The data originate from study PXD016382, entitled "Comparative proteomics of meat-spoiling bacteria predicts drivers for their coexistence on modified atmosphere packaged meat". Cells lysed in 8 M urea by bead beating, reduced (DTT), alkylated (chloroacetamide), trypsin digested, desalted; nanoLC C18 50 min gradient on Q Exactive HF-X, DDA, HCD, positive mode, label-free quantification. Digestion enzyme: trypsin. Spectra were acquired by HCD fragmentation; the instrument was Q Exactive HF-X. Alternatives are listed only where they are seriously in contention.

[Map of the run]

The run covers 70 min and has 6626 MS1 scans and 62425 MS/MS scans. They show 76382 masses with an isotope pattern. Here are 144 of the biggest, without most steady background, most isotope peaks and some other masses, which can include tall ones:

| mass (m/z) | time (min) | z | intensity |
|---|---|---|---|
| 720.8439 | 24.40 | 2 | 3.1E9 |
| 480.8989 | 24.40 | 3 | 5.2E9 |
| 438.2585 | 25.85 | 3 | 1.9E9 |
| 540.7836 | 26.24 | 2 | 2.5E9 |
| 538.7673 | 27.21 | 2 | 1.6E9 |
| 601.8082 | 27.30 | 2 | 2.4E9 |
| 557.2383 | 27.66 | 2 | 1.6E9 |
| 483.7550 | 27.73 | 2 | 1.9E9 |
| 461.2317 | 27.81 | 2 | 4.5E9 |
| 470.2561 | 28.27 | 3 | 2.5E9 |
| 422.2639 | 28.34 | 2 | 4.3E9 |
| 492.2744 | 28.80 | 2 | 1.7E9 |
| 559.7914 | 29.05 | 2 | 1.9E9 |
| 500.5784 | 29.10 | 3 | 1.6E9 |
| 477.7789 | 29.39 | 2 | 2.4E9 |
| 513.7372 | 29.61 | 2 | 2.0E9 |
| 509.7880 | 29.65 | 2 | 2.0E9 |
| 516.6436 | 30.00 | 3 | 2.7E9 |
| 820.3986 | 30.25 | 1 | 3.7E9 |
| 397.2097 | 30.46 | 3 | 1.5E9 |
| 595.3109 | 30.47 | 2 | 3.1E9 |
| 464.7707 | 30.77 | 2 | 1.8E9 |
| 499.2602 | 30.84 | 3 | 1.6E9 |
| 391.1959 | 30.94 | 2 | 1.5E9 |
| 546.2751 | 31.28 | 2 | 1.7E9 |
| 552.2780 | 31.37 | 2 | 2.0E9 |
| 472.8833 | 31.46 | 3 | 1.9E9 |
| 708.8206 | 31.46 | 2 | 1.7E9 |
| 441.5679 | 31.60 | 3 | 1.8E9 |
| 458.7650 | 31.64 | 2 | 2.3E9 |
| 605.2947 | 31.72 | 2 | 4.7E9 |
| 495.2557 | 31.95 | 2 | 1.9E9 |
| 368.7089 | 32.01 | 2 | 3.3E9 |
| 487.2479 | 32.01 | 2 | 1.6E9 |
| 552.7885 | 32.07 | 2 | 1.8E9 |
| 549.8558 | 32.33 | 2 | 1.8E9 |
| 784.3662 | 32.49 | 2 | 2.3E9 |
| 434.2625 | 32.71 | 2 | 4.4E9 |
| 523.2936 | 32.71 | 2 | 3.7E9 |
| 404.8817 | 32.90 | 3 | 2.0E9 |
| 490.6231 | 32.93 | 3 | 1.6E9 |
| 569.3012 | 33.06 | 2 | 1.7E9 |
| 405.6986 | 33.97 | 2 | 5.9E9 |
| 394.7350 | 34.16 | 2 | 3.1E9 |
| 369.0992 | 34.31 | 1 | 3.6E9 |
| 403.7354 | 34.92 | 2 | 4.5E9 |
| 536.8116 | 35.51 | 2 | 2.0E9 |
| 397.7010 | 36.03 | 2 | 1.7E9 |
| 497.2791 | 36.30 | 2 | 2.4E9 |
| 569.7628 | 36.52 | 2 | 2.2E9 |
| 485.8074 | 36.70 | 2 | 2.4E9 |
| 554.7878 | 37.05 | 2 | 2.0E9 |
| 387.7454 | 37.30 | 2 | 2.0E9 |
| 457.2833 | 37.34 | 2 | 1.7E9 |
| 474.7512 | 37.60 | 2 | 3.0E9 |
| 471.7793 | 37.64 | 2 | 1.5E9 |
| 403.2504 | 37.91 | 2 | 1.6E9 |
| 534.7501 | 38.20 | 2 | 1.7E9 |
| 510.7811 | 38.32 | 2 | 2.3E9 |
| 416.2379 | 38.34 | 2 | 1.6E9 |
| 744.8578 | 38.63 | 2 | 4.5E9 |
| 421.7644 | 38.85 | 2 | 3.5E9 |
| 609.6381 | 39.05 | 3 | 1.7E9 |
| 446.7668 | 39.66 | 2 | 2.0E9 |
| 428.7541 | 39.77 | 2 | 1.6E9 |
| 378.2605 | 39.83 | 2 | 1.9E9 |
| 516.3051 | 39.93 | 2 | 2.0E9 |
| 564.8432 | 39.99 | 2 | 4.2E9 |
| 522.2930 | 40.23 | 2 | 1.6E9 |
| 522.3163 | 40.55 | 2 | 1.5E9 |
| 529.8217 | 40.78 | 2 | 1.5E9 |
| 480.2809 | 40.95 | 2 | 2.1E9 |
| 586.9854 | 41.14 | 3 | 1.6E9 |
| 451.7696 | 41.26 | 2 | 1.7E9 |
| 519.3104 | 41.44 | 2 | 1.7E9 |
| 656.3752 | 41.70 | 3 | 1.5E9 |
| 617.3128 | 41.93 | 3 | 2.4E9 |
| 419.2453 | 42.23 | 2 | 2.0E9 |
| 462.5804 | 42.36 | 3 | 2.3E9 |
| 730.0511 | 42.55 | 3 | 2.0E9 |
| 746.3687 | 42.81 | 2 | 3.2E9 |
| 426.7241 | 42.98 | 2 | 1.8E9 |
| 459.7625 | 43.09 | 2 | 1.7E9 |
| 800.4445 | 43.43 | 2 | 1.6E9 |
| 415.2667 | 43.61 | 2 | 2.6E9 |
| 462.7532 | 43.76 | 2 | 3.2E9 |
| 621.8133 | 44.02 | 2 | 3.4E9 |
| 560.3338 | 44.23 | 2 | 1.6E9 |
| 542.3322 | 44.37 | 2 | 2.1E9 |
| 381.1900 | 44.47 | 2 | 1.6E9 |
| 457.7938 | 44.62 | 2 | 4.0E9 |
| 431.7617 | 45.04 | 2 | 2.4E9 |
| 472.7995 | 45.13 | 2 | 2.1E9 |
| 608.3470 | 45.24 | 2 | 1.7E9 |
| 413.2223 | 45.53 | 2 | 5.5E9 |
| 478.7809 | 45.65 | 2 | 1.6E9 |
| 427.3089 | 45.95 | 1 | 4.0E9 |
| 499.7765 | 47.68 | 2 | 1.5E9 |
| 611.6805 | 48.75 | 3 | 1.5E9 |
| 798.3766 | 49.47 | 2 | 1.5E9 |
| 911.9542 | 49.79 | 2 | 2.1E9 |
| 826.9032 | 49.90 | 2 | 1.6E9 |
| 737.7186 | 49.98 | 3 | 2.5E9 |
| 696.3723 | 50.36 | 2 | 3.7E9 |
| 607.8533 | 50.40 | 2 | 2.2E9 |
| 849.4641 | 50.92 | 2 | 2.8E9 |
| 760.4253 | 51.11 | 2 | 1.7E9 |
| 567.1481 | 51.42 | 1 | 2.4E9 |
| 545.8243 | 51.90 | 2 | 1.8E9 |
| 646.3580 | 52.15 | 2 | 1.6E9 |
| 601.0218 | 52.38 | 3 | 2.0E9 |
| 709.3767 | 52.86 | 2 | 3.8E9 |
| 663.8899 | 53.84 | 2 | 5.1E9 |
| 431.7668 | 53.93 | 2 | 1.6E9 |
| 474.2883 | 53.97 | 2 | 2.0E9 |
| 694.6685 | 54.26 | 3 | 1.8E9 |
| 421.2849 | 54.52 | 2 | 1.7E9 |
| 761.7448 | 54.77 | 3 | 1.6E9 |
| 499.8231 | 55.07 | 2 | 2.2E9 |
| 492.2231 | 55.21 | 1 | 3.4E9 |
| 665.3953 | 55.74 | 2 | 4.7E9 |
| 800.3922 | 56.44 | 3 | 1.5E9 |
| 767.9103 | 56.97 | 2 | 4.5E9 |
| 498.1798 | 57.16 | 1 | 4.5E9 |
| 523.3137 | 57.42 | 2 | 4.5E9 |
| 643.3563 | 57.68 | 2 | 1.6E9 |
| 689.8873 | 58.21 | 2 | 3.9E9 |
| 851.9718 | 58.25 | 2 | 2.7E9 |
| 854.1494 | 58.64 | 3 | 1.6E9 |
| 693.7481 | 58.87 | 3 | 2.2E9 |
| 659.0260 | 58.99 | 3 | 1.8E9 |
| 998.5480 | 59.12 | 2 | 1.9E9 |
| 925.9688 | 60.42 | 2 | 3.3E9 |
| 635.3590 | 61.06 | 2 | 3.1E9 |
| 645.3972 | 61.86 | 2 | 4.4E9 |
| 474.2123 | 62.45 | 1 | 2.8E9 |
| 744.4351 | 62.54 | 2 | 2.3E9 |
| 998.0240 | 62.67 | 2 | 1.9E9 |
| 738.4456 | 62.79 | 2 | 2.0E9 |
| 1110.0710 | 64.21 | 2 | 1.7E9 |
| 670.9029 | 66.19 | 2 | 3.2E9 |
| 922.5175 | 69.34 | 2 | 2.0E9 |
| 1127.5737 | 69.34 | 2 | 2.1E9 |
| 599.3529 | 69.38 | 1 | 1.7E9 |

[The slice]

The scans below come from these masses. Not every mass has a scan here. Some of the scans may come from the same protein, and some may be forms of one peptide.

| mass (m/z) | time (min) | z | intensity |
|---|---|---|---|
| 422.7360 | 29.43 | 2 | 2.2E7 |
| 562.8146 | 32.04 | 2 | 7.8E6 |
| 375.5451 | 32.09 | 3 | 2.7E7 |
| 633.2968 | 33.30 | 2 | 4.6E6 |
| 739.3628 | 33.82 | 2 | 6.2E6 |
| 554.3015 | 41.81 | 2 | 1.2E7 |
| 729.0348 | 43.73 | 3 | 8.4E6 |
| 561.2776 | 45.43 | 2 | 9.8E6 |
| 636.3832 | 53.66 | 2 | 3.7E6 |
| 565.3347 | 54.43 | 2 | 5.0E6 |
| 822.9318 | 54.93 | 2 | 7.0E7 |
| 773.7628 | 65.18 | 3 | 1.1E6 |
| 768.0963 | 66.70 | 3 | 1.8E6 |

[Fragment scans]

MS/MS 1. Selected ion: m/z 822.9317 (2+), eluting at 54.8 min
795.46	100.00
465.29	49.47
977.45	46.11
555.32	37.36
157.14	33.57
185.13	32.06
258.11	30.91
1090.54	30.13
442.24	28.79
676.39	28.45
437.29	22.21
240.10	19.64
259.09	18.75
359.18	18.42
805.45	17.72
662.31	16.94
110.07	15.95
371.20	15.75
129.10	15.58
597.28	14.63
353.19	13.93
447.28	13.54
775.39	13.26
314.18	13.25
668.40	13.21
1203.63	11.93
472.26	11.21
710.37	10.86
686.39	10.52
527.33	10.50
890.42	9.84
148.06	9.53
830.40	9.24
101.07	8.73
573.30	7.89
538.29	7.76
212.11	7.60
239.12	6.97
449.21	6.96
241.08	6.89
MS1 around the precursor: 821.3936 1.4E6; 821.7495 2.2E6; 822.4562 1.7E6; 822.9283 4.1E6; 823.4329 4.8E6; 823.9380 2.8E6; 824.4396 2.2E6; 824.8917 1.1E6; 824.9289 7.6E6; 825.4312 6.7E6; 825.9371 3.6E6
Matched peaks: 148.06: y1 +E | 662.31: y5 | 775.39: y6 +L | 890.42: y7 +D | 977.45: y8 +S | 1090.54: y9 +I | 1203.63: y10 +L | 185.13: b2 +AI | 314.18: b3 +E | 442.24: b4 +Q | 555.32: b5 +L | 668.40: b6 +I | 259.09: y2-H2O | 538.29: b5-NH3 | 157.14: a2 | 527.33: a5 | 240.10: int EQ-H2O | 258.11: int EQ | 353.19: int IEQ-H2O | 371.20: int IEQ | 101.07: imm(Q)
Leading candidate: AIEQLISDLKEQEE
How sure: secure
Other candidates: none

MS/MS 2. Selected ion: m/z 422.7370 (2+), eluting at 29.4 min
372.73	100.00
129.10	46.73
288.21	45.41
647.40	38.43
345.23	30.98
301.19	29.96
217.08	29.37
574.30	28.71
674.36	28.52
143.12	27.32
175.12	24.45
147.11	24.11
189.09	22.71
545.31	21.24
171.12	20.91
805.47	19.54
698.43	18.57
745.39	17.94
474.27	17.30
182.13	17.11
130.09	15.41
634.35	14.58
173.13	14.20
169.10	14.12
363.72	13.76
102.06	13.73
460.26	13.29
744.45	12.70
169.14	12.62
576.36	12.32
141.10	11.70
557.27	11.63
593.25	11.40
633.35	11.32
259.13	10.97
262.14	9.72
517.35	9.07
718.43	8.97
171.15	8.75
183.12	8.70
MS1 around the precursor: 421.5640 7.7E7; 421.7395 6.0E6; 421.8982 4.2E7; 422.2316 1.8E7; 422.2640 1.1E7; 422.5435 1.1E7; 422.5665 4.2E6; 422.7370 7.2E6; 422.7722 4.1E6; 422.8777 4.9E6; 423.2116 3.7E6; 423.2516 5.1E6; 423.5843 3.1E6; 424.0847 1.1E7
Matched peaks: 175.12: y1 +R | 288.21: y2 +L | 474.27: y4 +AD | 545.31: y5 +A | 674.36: y6 +E | 745.39: y7 +A | 171.12: b2 +VA | 143.12: a2 | 102.06: imm(E)
Leading candidate: VAEAADLR
How sure: secure
Other candidates: none
Apparently also in the isolation window: VPAFKPGK/2 at m/z 422.26, with 147.11: y1 | 301.19: y3 | 576.36: y5 | 647.40: y6 | 744.45: y7

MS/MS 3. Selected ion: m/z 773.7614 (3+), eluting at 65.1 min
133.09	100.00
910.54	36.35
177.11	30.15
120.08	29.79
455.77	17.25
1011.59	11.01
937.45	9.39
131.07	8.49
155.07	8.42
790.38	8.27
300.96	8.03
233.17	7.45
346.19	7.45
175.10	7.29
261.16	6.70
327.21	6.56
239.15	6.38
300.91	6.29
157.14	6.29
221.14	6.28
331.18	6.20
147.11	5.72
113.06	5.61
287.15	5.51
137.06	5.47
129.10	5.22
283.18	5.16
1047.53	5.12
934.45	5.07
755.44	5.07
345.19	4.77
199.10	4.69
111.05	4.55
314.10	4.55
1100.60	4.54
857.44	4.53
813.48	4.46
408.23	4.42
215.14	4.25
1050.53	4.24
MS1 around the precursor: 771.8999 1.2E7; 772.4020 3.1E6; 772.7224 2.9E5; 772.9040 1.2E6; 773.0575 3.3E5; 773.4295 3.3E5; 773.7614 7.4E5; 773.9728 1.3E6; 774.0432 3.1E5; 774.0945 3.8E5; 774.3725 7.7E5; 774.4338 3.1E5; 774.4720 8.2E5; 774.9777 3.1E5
Matched peaks: 147.11: y1 +K | 813.48: y7 | 910.54: y8 +P | 455.77: y8 2+ | 1011.59: y9 +T | 934.45: b8 | 1047.53: b9 +I | 129.10: y1-H2O | 408.23: int FIF | 120.08: imm(F)
Leading candidate: EKM(+15.99)PEGVFIFLTPPDLVELK via the M+1 peak
How sure: probable
Other candidates: none

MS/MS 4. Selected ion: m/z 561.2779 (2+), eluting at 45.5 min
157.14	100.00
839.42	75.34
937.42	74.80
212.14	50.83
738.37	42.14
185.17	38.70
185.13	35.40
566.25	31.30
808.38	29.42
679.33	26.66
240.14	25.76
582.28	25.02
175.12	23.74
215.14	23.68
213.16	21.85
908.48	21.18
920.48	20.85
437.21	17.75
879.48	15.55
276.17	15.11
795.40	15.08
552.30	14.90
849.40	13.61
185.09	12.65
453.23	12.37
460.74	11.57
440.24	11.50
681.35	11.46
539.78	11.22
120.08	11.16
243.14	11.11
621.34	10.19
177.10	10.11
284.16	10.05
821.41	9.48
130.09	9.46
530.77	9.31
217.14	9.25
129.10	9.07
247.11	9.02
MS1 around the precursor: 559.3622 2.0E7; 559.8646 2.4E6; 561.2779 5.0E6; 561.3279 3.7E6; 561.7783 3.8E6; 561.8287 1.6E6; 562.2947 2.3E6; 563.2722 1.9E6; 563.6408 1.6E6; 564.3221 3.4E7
Matched peaks: 175.12: y1 +R | 437.21: y3 +MM | 566.25: y4 +E | 679.33: y5 +I | 808.38: y6 +E | 937.42: y7 +E | 185.13: b2 +AI | 157.14: a2
Leading candidate: AIEEIEMMR
How sure: secure
Other candidates: none

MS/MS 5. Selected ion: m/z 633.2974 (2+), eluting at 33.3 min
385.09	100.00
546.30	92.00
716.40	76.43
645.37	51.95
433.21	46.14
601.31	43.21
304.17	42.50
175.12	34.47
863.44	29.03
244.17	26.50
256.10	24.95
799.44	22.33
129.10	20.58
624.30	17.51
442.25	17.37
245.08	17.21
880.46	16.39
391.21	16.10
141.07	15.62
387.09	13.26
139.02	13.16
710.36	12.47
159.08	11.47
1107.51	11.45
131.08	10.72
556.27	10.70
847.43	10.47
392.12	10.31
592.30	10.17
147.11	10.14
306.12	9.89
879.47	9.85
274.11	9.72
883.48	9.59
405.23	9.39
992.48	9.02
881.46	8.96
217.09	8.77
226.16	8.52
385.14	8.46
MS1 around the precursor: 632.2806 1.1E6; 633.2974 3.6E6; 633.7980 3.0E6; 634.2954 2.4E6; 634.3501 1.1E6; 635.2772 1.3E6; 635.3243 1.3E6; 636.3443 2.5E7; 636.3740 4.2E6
Matched peaks: 175.12: y1 +R | 304.17: y2 +E | 433.21: y3 +E | 546.30: y4 +I | 645.37: y5 +V | 716.40: y6 +A | 863.44: y7 +M(+15.99) | 992.48: y8 +E | 1107.51: y9 +D | 159.08: b2 +GT | 274.11: b3 +D | 799.44: y7-CH4SO | 141.07: b2-H2O | 256.10: b3-H2O | 385.14: b4-H2O | 131.08: a2 | 624.30: prec-H2O 2+ | 217.09: int TD | 245.08: int DE | 392.12: int DEM(+15.99)
Leading candidate: GTDEM(+15.99)AVIEER
How sure: secure
Other candidates: none

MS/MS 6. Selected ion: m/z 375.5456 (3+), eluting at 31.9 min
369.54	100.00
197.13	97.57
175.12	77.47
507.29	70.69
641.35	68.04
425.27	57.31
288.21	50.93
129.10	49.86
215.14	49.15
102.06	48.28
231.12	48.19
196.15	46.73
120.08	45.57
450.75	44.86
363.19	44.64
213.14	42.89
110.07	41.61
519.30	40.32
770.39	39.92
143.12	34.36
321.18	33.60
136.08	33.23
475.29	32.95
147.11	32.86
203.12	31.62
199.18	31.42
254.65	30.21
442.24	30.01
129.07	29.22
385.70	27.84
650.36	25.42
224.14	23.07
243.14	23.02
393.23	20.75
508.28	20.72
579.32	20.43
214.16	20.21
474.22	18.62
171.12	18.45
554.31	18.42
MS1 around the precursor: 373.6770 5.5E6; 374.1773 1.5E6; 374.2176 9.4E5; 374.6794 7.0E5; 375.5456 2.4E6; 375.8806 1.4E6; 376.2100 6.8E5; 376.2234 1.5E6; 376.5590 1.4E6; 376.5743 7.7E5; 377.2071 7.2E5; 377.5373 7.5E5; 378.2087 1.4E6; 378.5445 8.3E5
Matched peaks: 175.12: y1 +R | 288.21: y2 +L | 425.27: y3 +H | 213.14: y3 2+ | 554.31: y4 +E | 641.35: y5 +S | 321.18: y5 2+ | 770.39: y6 +E | 385.70: y6 2+ | 442.24: y7 2+ +I | 224.14: b2-H2O | 214.16: a2 | 369.54: prec-H2O 3+ | 102.06: imm(E) | 110.07: imm(H)
Leading candidate: QIIESEHLR
How sure: secure
Other candidates: none

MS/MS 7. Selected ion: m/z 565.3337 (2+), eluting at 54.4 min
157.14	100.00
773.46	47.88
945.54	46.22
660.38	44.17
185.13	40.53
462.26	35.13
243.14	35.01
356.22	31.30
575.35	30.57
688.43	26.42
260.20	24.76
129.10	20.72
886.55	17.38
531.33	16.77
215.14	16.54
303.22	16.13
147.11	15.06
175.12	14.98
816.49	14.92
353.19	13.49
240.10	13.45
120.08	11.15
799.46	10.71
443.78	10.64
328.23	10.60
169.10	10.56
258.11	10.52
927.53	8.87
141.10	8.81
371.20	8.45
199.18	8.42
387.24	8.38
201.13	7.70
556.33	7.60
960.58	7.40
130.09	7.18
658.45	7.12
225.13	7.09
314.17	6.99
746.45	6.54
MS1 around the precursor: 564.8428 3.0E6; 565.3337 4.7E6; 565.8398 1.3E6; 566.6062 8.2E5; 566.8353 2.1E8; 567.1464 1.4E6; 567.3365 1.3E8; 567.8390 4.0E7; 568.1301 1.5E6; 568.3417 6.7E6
Compared with scan 1, this peptide measures about 515.20 Da lighter. Recurring here: that scan's b2 and b3. Shifted by that mass: that scan's y5 to 147.11 (y1 here), y6 to 260.20 (y2 here), y8 to 462.26 (y4 here), y9 to 575.35 (y5 here), y10 to 688.43 (y6 here).
Matched peaks: 147.11: y1 +K | 260.20: y2 +L | 462.26: y4 +SD | 575.35: y5 +I | 688.43: y6 +L | 816.49: y7 +Q | 945.54: y8 +E | 185.13: b2 +AI | 314.17: b3 +E | 129.10: y1-H2O | 130.09: y1-NH3 | 799.46: y7-NH3 | 927.53: y8-H2O | 157.14: a2 | 556.33: prec-H2O 2+ | 201.13: int IS | 215.14: int IE-CO | 225.13: int IE-H2O | 240.10: int EQ-H2O | 243.14: int IE | 258.11: int EQ | 353.19: int IEQ-H2O | 371.20: int IEQ
Leading candidate: AIEQLISDLK
How sure: secure
Other candidates: none

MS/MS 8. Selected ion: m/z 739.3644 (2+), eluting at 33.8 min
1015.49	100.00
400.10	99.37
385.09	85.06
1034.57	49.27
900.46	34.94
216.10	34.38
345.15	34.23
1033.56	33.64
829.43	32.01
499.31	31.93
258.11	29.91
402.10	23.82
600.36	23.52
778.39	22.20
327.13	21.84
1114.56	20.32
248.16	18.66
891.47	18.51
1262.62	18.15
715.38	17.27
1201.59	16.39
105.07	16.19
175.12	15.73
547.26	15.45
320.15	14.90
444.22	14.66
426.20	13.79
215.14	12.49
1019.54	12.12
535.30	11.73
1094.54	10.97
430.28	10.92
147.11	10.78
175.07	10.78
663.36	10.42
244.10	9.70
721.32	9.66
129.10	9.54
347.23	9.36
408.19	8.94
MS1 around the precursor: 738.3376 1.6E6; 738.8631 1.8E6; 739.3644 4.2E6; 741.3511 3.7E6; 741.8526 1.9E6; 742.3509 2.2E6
Matched peaks: 147.11: y1 +K | 248.16: y2 +T | 347.23: y3 +V | 535.30: y5 +GM | 663.36: y6 +Q | 778.39: y7 +D | 891.47: y8 +L | 1019.54: y9 +Q | 1262.62: y11 +NE | 216.10: b2 +SQ | 129.10: y1-H2O
Leading candidate: SQNEQLDQGMVTK
How sure: probable
Other candidates: none

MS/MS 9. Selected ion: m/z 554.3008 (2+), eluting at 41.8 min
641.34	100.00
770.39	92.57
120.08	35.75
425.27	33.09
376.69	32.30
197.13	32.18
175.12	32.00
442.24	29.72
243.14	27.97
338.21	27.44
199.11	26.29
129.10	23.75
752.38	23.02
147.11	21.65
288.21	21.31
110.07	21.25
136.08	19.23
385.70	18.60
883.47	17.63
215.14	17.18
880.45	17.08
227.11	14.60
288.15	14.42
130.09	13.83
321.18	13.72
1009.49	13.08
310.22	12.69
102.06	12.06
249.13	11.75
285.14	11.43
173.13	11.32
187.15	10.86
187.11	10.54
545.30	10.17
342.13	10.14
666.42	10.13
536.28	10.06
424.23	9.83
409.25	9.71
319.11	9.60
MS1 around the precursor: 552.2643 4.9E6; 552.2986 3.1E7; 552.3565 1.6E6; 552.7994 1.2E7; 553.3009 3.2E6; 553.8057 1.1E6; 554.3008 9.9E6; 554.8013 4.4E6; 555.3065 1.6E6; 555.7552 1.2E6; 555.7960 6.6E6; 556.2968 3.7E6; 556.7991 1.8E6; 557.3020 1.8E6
Against scan 6, the neutral mass is about 17.03 Da lighter. The peaks in common include that scan's y1, y2, y3, y5, y5 2+, y6, y6 2+ and y7 2+.
Matched peaks: 175.12: y1 +R | 288.21: y2 +L | 425.27: y3 +H | 641.34: y5 +SE | 321.18: y5 2+ | 770.39: y6 +E | 385.70: y6 2+ | 883.47: y7 +I | 442.24: y7 2+ | 338.21: b3 +(-17.03)-QII | 752.38: y6-H2O | 376.69: y6-H2O 2+ | 536.28: b5-H2O | 197.13: a2 | 310.22: a3 | 545.30: prec-H2O 2+ | 215.14: int IE-CO | 243.14: int IE | 102.06: imm(E) | 110.07: imm(H)
Leading candidate: (-17.03)-QIIESEHLR
How sure: secure
Other candidates: none

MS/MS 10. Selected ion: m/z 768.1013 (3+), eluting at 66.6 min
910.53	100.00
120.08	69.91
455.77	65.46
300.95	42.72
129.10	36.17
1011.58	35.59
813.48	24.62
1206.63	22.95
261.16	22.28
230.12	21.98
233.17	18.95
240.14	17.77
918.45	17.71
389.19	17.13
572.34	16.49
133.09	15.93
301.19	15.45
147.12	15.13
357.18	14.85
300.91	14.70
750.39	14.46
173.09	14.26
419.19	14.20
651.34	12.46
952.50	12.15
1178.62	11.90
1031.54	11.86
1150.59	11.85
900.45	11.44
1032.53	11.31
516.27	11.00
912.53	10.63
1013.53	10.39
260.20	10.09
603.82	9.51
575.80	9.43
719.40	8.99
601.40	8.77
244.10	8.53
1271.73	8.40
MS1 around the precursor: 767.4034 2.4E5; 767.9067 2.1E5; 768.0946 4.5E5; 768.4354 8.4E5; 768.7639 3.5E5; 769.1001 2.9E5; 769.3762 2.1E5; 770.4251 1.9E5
Matched peaks: 147.12: y1 +K | 260.20: y2 +L | 601.40: y5 +LVE | 813.48: y7 +PD | 910.53: y8 +P | 455.77: y8 2+ | 1011.58: y9 +T | 1271.73: y11 +FL | 389.19: b3 +EKM | 918.45: b8 | 1031.54: b9 +I | 516.27: b9 2+ | 129.10: y1-H2O | 240.14: b2-H2O | 900.45: b8-H2O | 1013.53: b18-NH3 2+ | 233.17: int FI-CO | 261.16: int FI | 651.34: int PPDLVE | 120.08: imm(F)
Leading candidate: EKMPEGVFIFLTPPDLVELK
How sure: probable
Other candidates: none

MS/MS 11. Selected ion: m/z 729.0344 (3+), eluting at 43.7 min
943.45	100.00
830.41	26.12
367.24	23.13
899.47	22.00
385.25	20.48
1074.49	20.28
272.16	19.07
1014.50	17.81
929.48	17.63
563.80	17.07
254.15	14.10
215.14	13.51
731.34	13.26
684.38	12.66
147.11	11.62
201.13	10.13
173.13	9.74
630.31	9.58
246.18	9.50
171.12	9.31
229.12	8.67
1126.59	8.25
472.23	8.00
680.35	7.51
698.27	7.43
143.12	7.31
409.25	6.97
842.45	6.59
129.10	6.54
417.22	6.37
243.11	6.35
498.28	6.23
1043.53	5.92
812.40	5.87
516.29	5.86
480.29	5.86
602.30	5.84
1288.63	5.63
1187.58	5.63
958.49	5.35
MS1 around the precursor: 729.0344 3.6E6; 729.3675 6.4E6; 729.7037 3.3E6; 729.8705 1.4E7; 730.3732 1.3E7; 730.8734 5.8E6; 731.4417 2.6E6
Matched peaks: 147.11: y1 +K | 246.18: y2 +V | 409.25: y3 +Y | 480.29: y4 +A | 684.38: y6 +GF | 842.45: y8 +GT | 899.47: y9 +G | 1014.50: y10 +D | 201.13: b2 +SI | 602.30: b5 +YHT | 731.34: b6 +E | 830.41: b7 +V | 929.48: b8 +V | 1043.53: b9 +N | 129.10: y1-H2O | 812.40: b7-H2O | 173.13: a2
Leading candidate: SIYHTEVVNQDGGTGFAYVK
How sure: secure
Other candidates: none
Apparently also in the isolation window: AVTLMPSEGPDDVK/2 at m/z 729.87, with 171.12: b2 | 272.16: b3 | 385.25: b4 | 516.29: b5 | 630.31: y6 | 943.45: y9 | 1074.49: y10 | 1187.58: y11 | 1288.63: y12

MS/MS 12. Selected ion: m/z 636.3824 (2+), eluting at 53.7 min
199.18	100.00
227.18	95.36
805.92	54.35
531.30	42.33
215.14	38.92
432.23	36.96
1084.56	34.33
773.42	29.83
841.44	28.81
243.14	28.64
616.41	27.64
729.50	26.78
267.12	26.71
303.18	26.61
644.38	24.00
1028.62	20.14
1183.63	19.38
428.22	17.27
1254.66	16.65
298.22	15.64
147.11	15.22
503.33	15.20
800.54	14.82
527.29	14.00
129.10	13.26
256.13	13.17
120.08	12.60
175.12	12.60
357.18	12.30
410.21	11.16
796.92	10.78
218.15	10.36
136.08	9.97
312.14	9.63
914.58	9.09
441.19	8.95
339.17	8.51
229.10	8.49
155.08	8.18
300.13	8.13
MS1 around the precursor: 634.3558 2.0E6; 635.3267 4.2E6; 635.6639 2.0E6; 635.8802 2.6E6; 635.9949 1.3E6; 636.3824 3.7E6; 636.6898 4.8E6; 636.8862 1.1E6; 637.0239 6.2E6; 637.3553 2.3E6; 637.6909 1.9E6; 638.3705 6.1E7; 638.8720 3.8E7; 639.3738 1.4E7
Matched peaks: 147.11: y1 +K | 218.15: y2 +A | 503.33: y5 +TAL | 616.41: y6 +L | 729.50: y7 +L | 800.54: y8 +A | 914.58: y9 +N | 1028.62: y10 +N | 243.14: b2 +LE | 357.18: b3 +N | 129.10: y1-H2O | 339.17: b3-H2O | 215.14: a2 | 298.22: int ALL | 300.13: int NNA
Leading candidate: LENNALLTALAK via the M+1 peak
How sure: secure
Other candidates: none

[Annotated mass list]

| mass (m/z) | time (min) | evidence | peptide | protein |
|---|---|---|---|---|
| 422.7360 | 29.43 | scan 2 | VAEAADLR | OsmC family protein (A0AAW9K9D7) |
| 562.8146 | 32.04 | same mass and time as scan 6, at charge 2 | QIIESEHLR | gmk |
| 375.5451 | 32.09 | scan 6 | QIIESEHLR | gmk |
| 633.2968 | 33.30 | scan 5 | GTDEM(+15.99)AVIEER | gmk |
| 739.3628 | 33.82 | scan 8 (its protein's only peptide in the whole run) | SQNEQLDQGMVTK | Ethanolamine utilization protein (A0AAW9K317) (rests on one peptide) |
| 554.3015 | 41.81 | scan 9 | (-17.03)-QIIESEHLR | gmk |
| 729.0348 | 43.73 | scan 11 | SIYHTEVVNQDGGTGFAYVK | OsmC family protein (A0AAW9K9D7) |
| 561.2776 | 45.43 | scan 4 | AIEEIEMMR | gmk |
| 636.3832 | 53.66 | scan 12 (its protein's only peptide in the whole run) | LENNALLTALAK via the M+1 peak | Ethanolamine utilization protein (A0AAW9K317) (rests on one peptide) |
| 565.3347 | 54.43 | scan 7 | AIEQLISDLK | murD |
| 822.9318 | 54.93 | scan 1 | AIEQLISDLKEQEE | murD |
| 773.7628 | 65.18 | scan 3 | EKM(+15.99)PEGVFIFLTPPDLVELK via the M+1 peak | gmk |
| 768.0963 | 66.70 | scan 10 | EKMPEGVFIFLTPPDLVELK | gmk |

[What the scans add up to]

- Scans 1 and 7: 2 peptides of UDP-N-acetylmuramoylalanine--D-glutamate ligase (murD, A0AAW9K2X2). These scans cover residues 447-460 of its 460 residues.
- Scans 2 and 11: 2 peptides of OsmC family protein (RAK27_17340, A0AAW9K9D7). These scans cover residues 4-23 and 108-115 of its 137 residues.
- Scans 3, 4, 5, 6, 9 and 10: 4 peptides of Guanylate kinase (gmk, A0AAW9K6Q4). These scans cover residues 113-132, 139-149, 153-161 and 181-189 of its 204 residues.
- Scans 8 and 12: 2 peptides of Ethanolamine utilization protein (RAK27_04095, A0AAW9K317). These scans cover residues 147-159 and 180-191 of its 202 residues.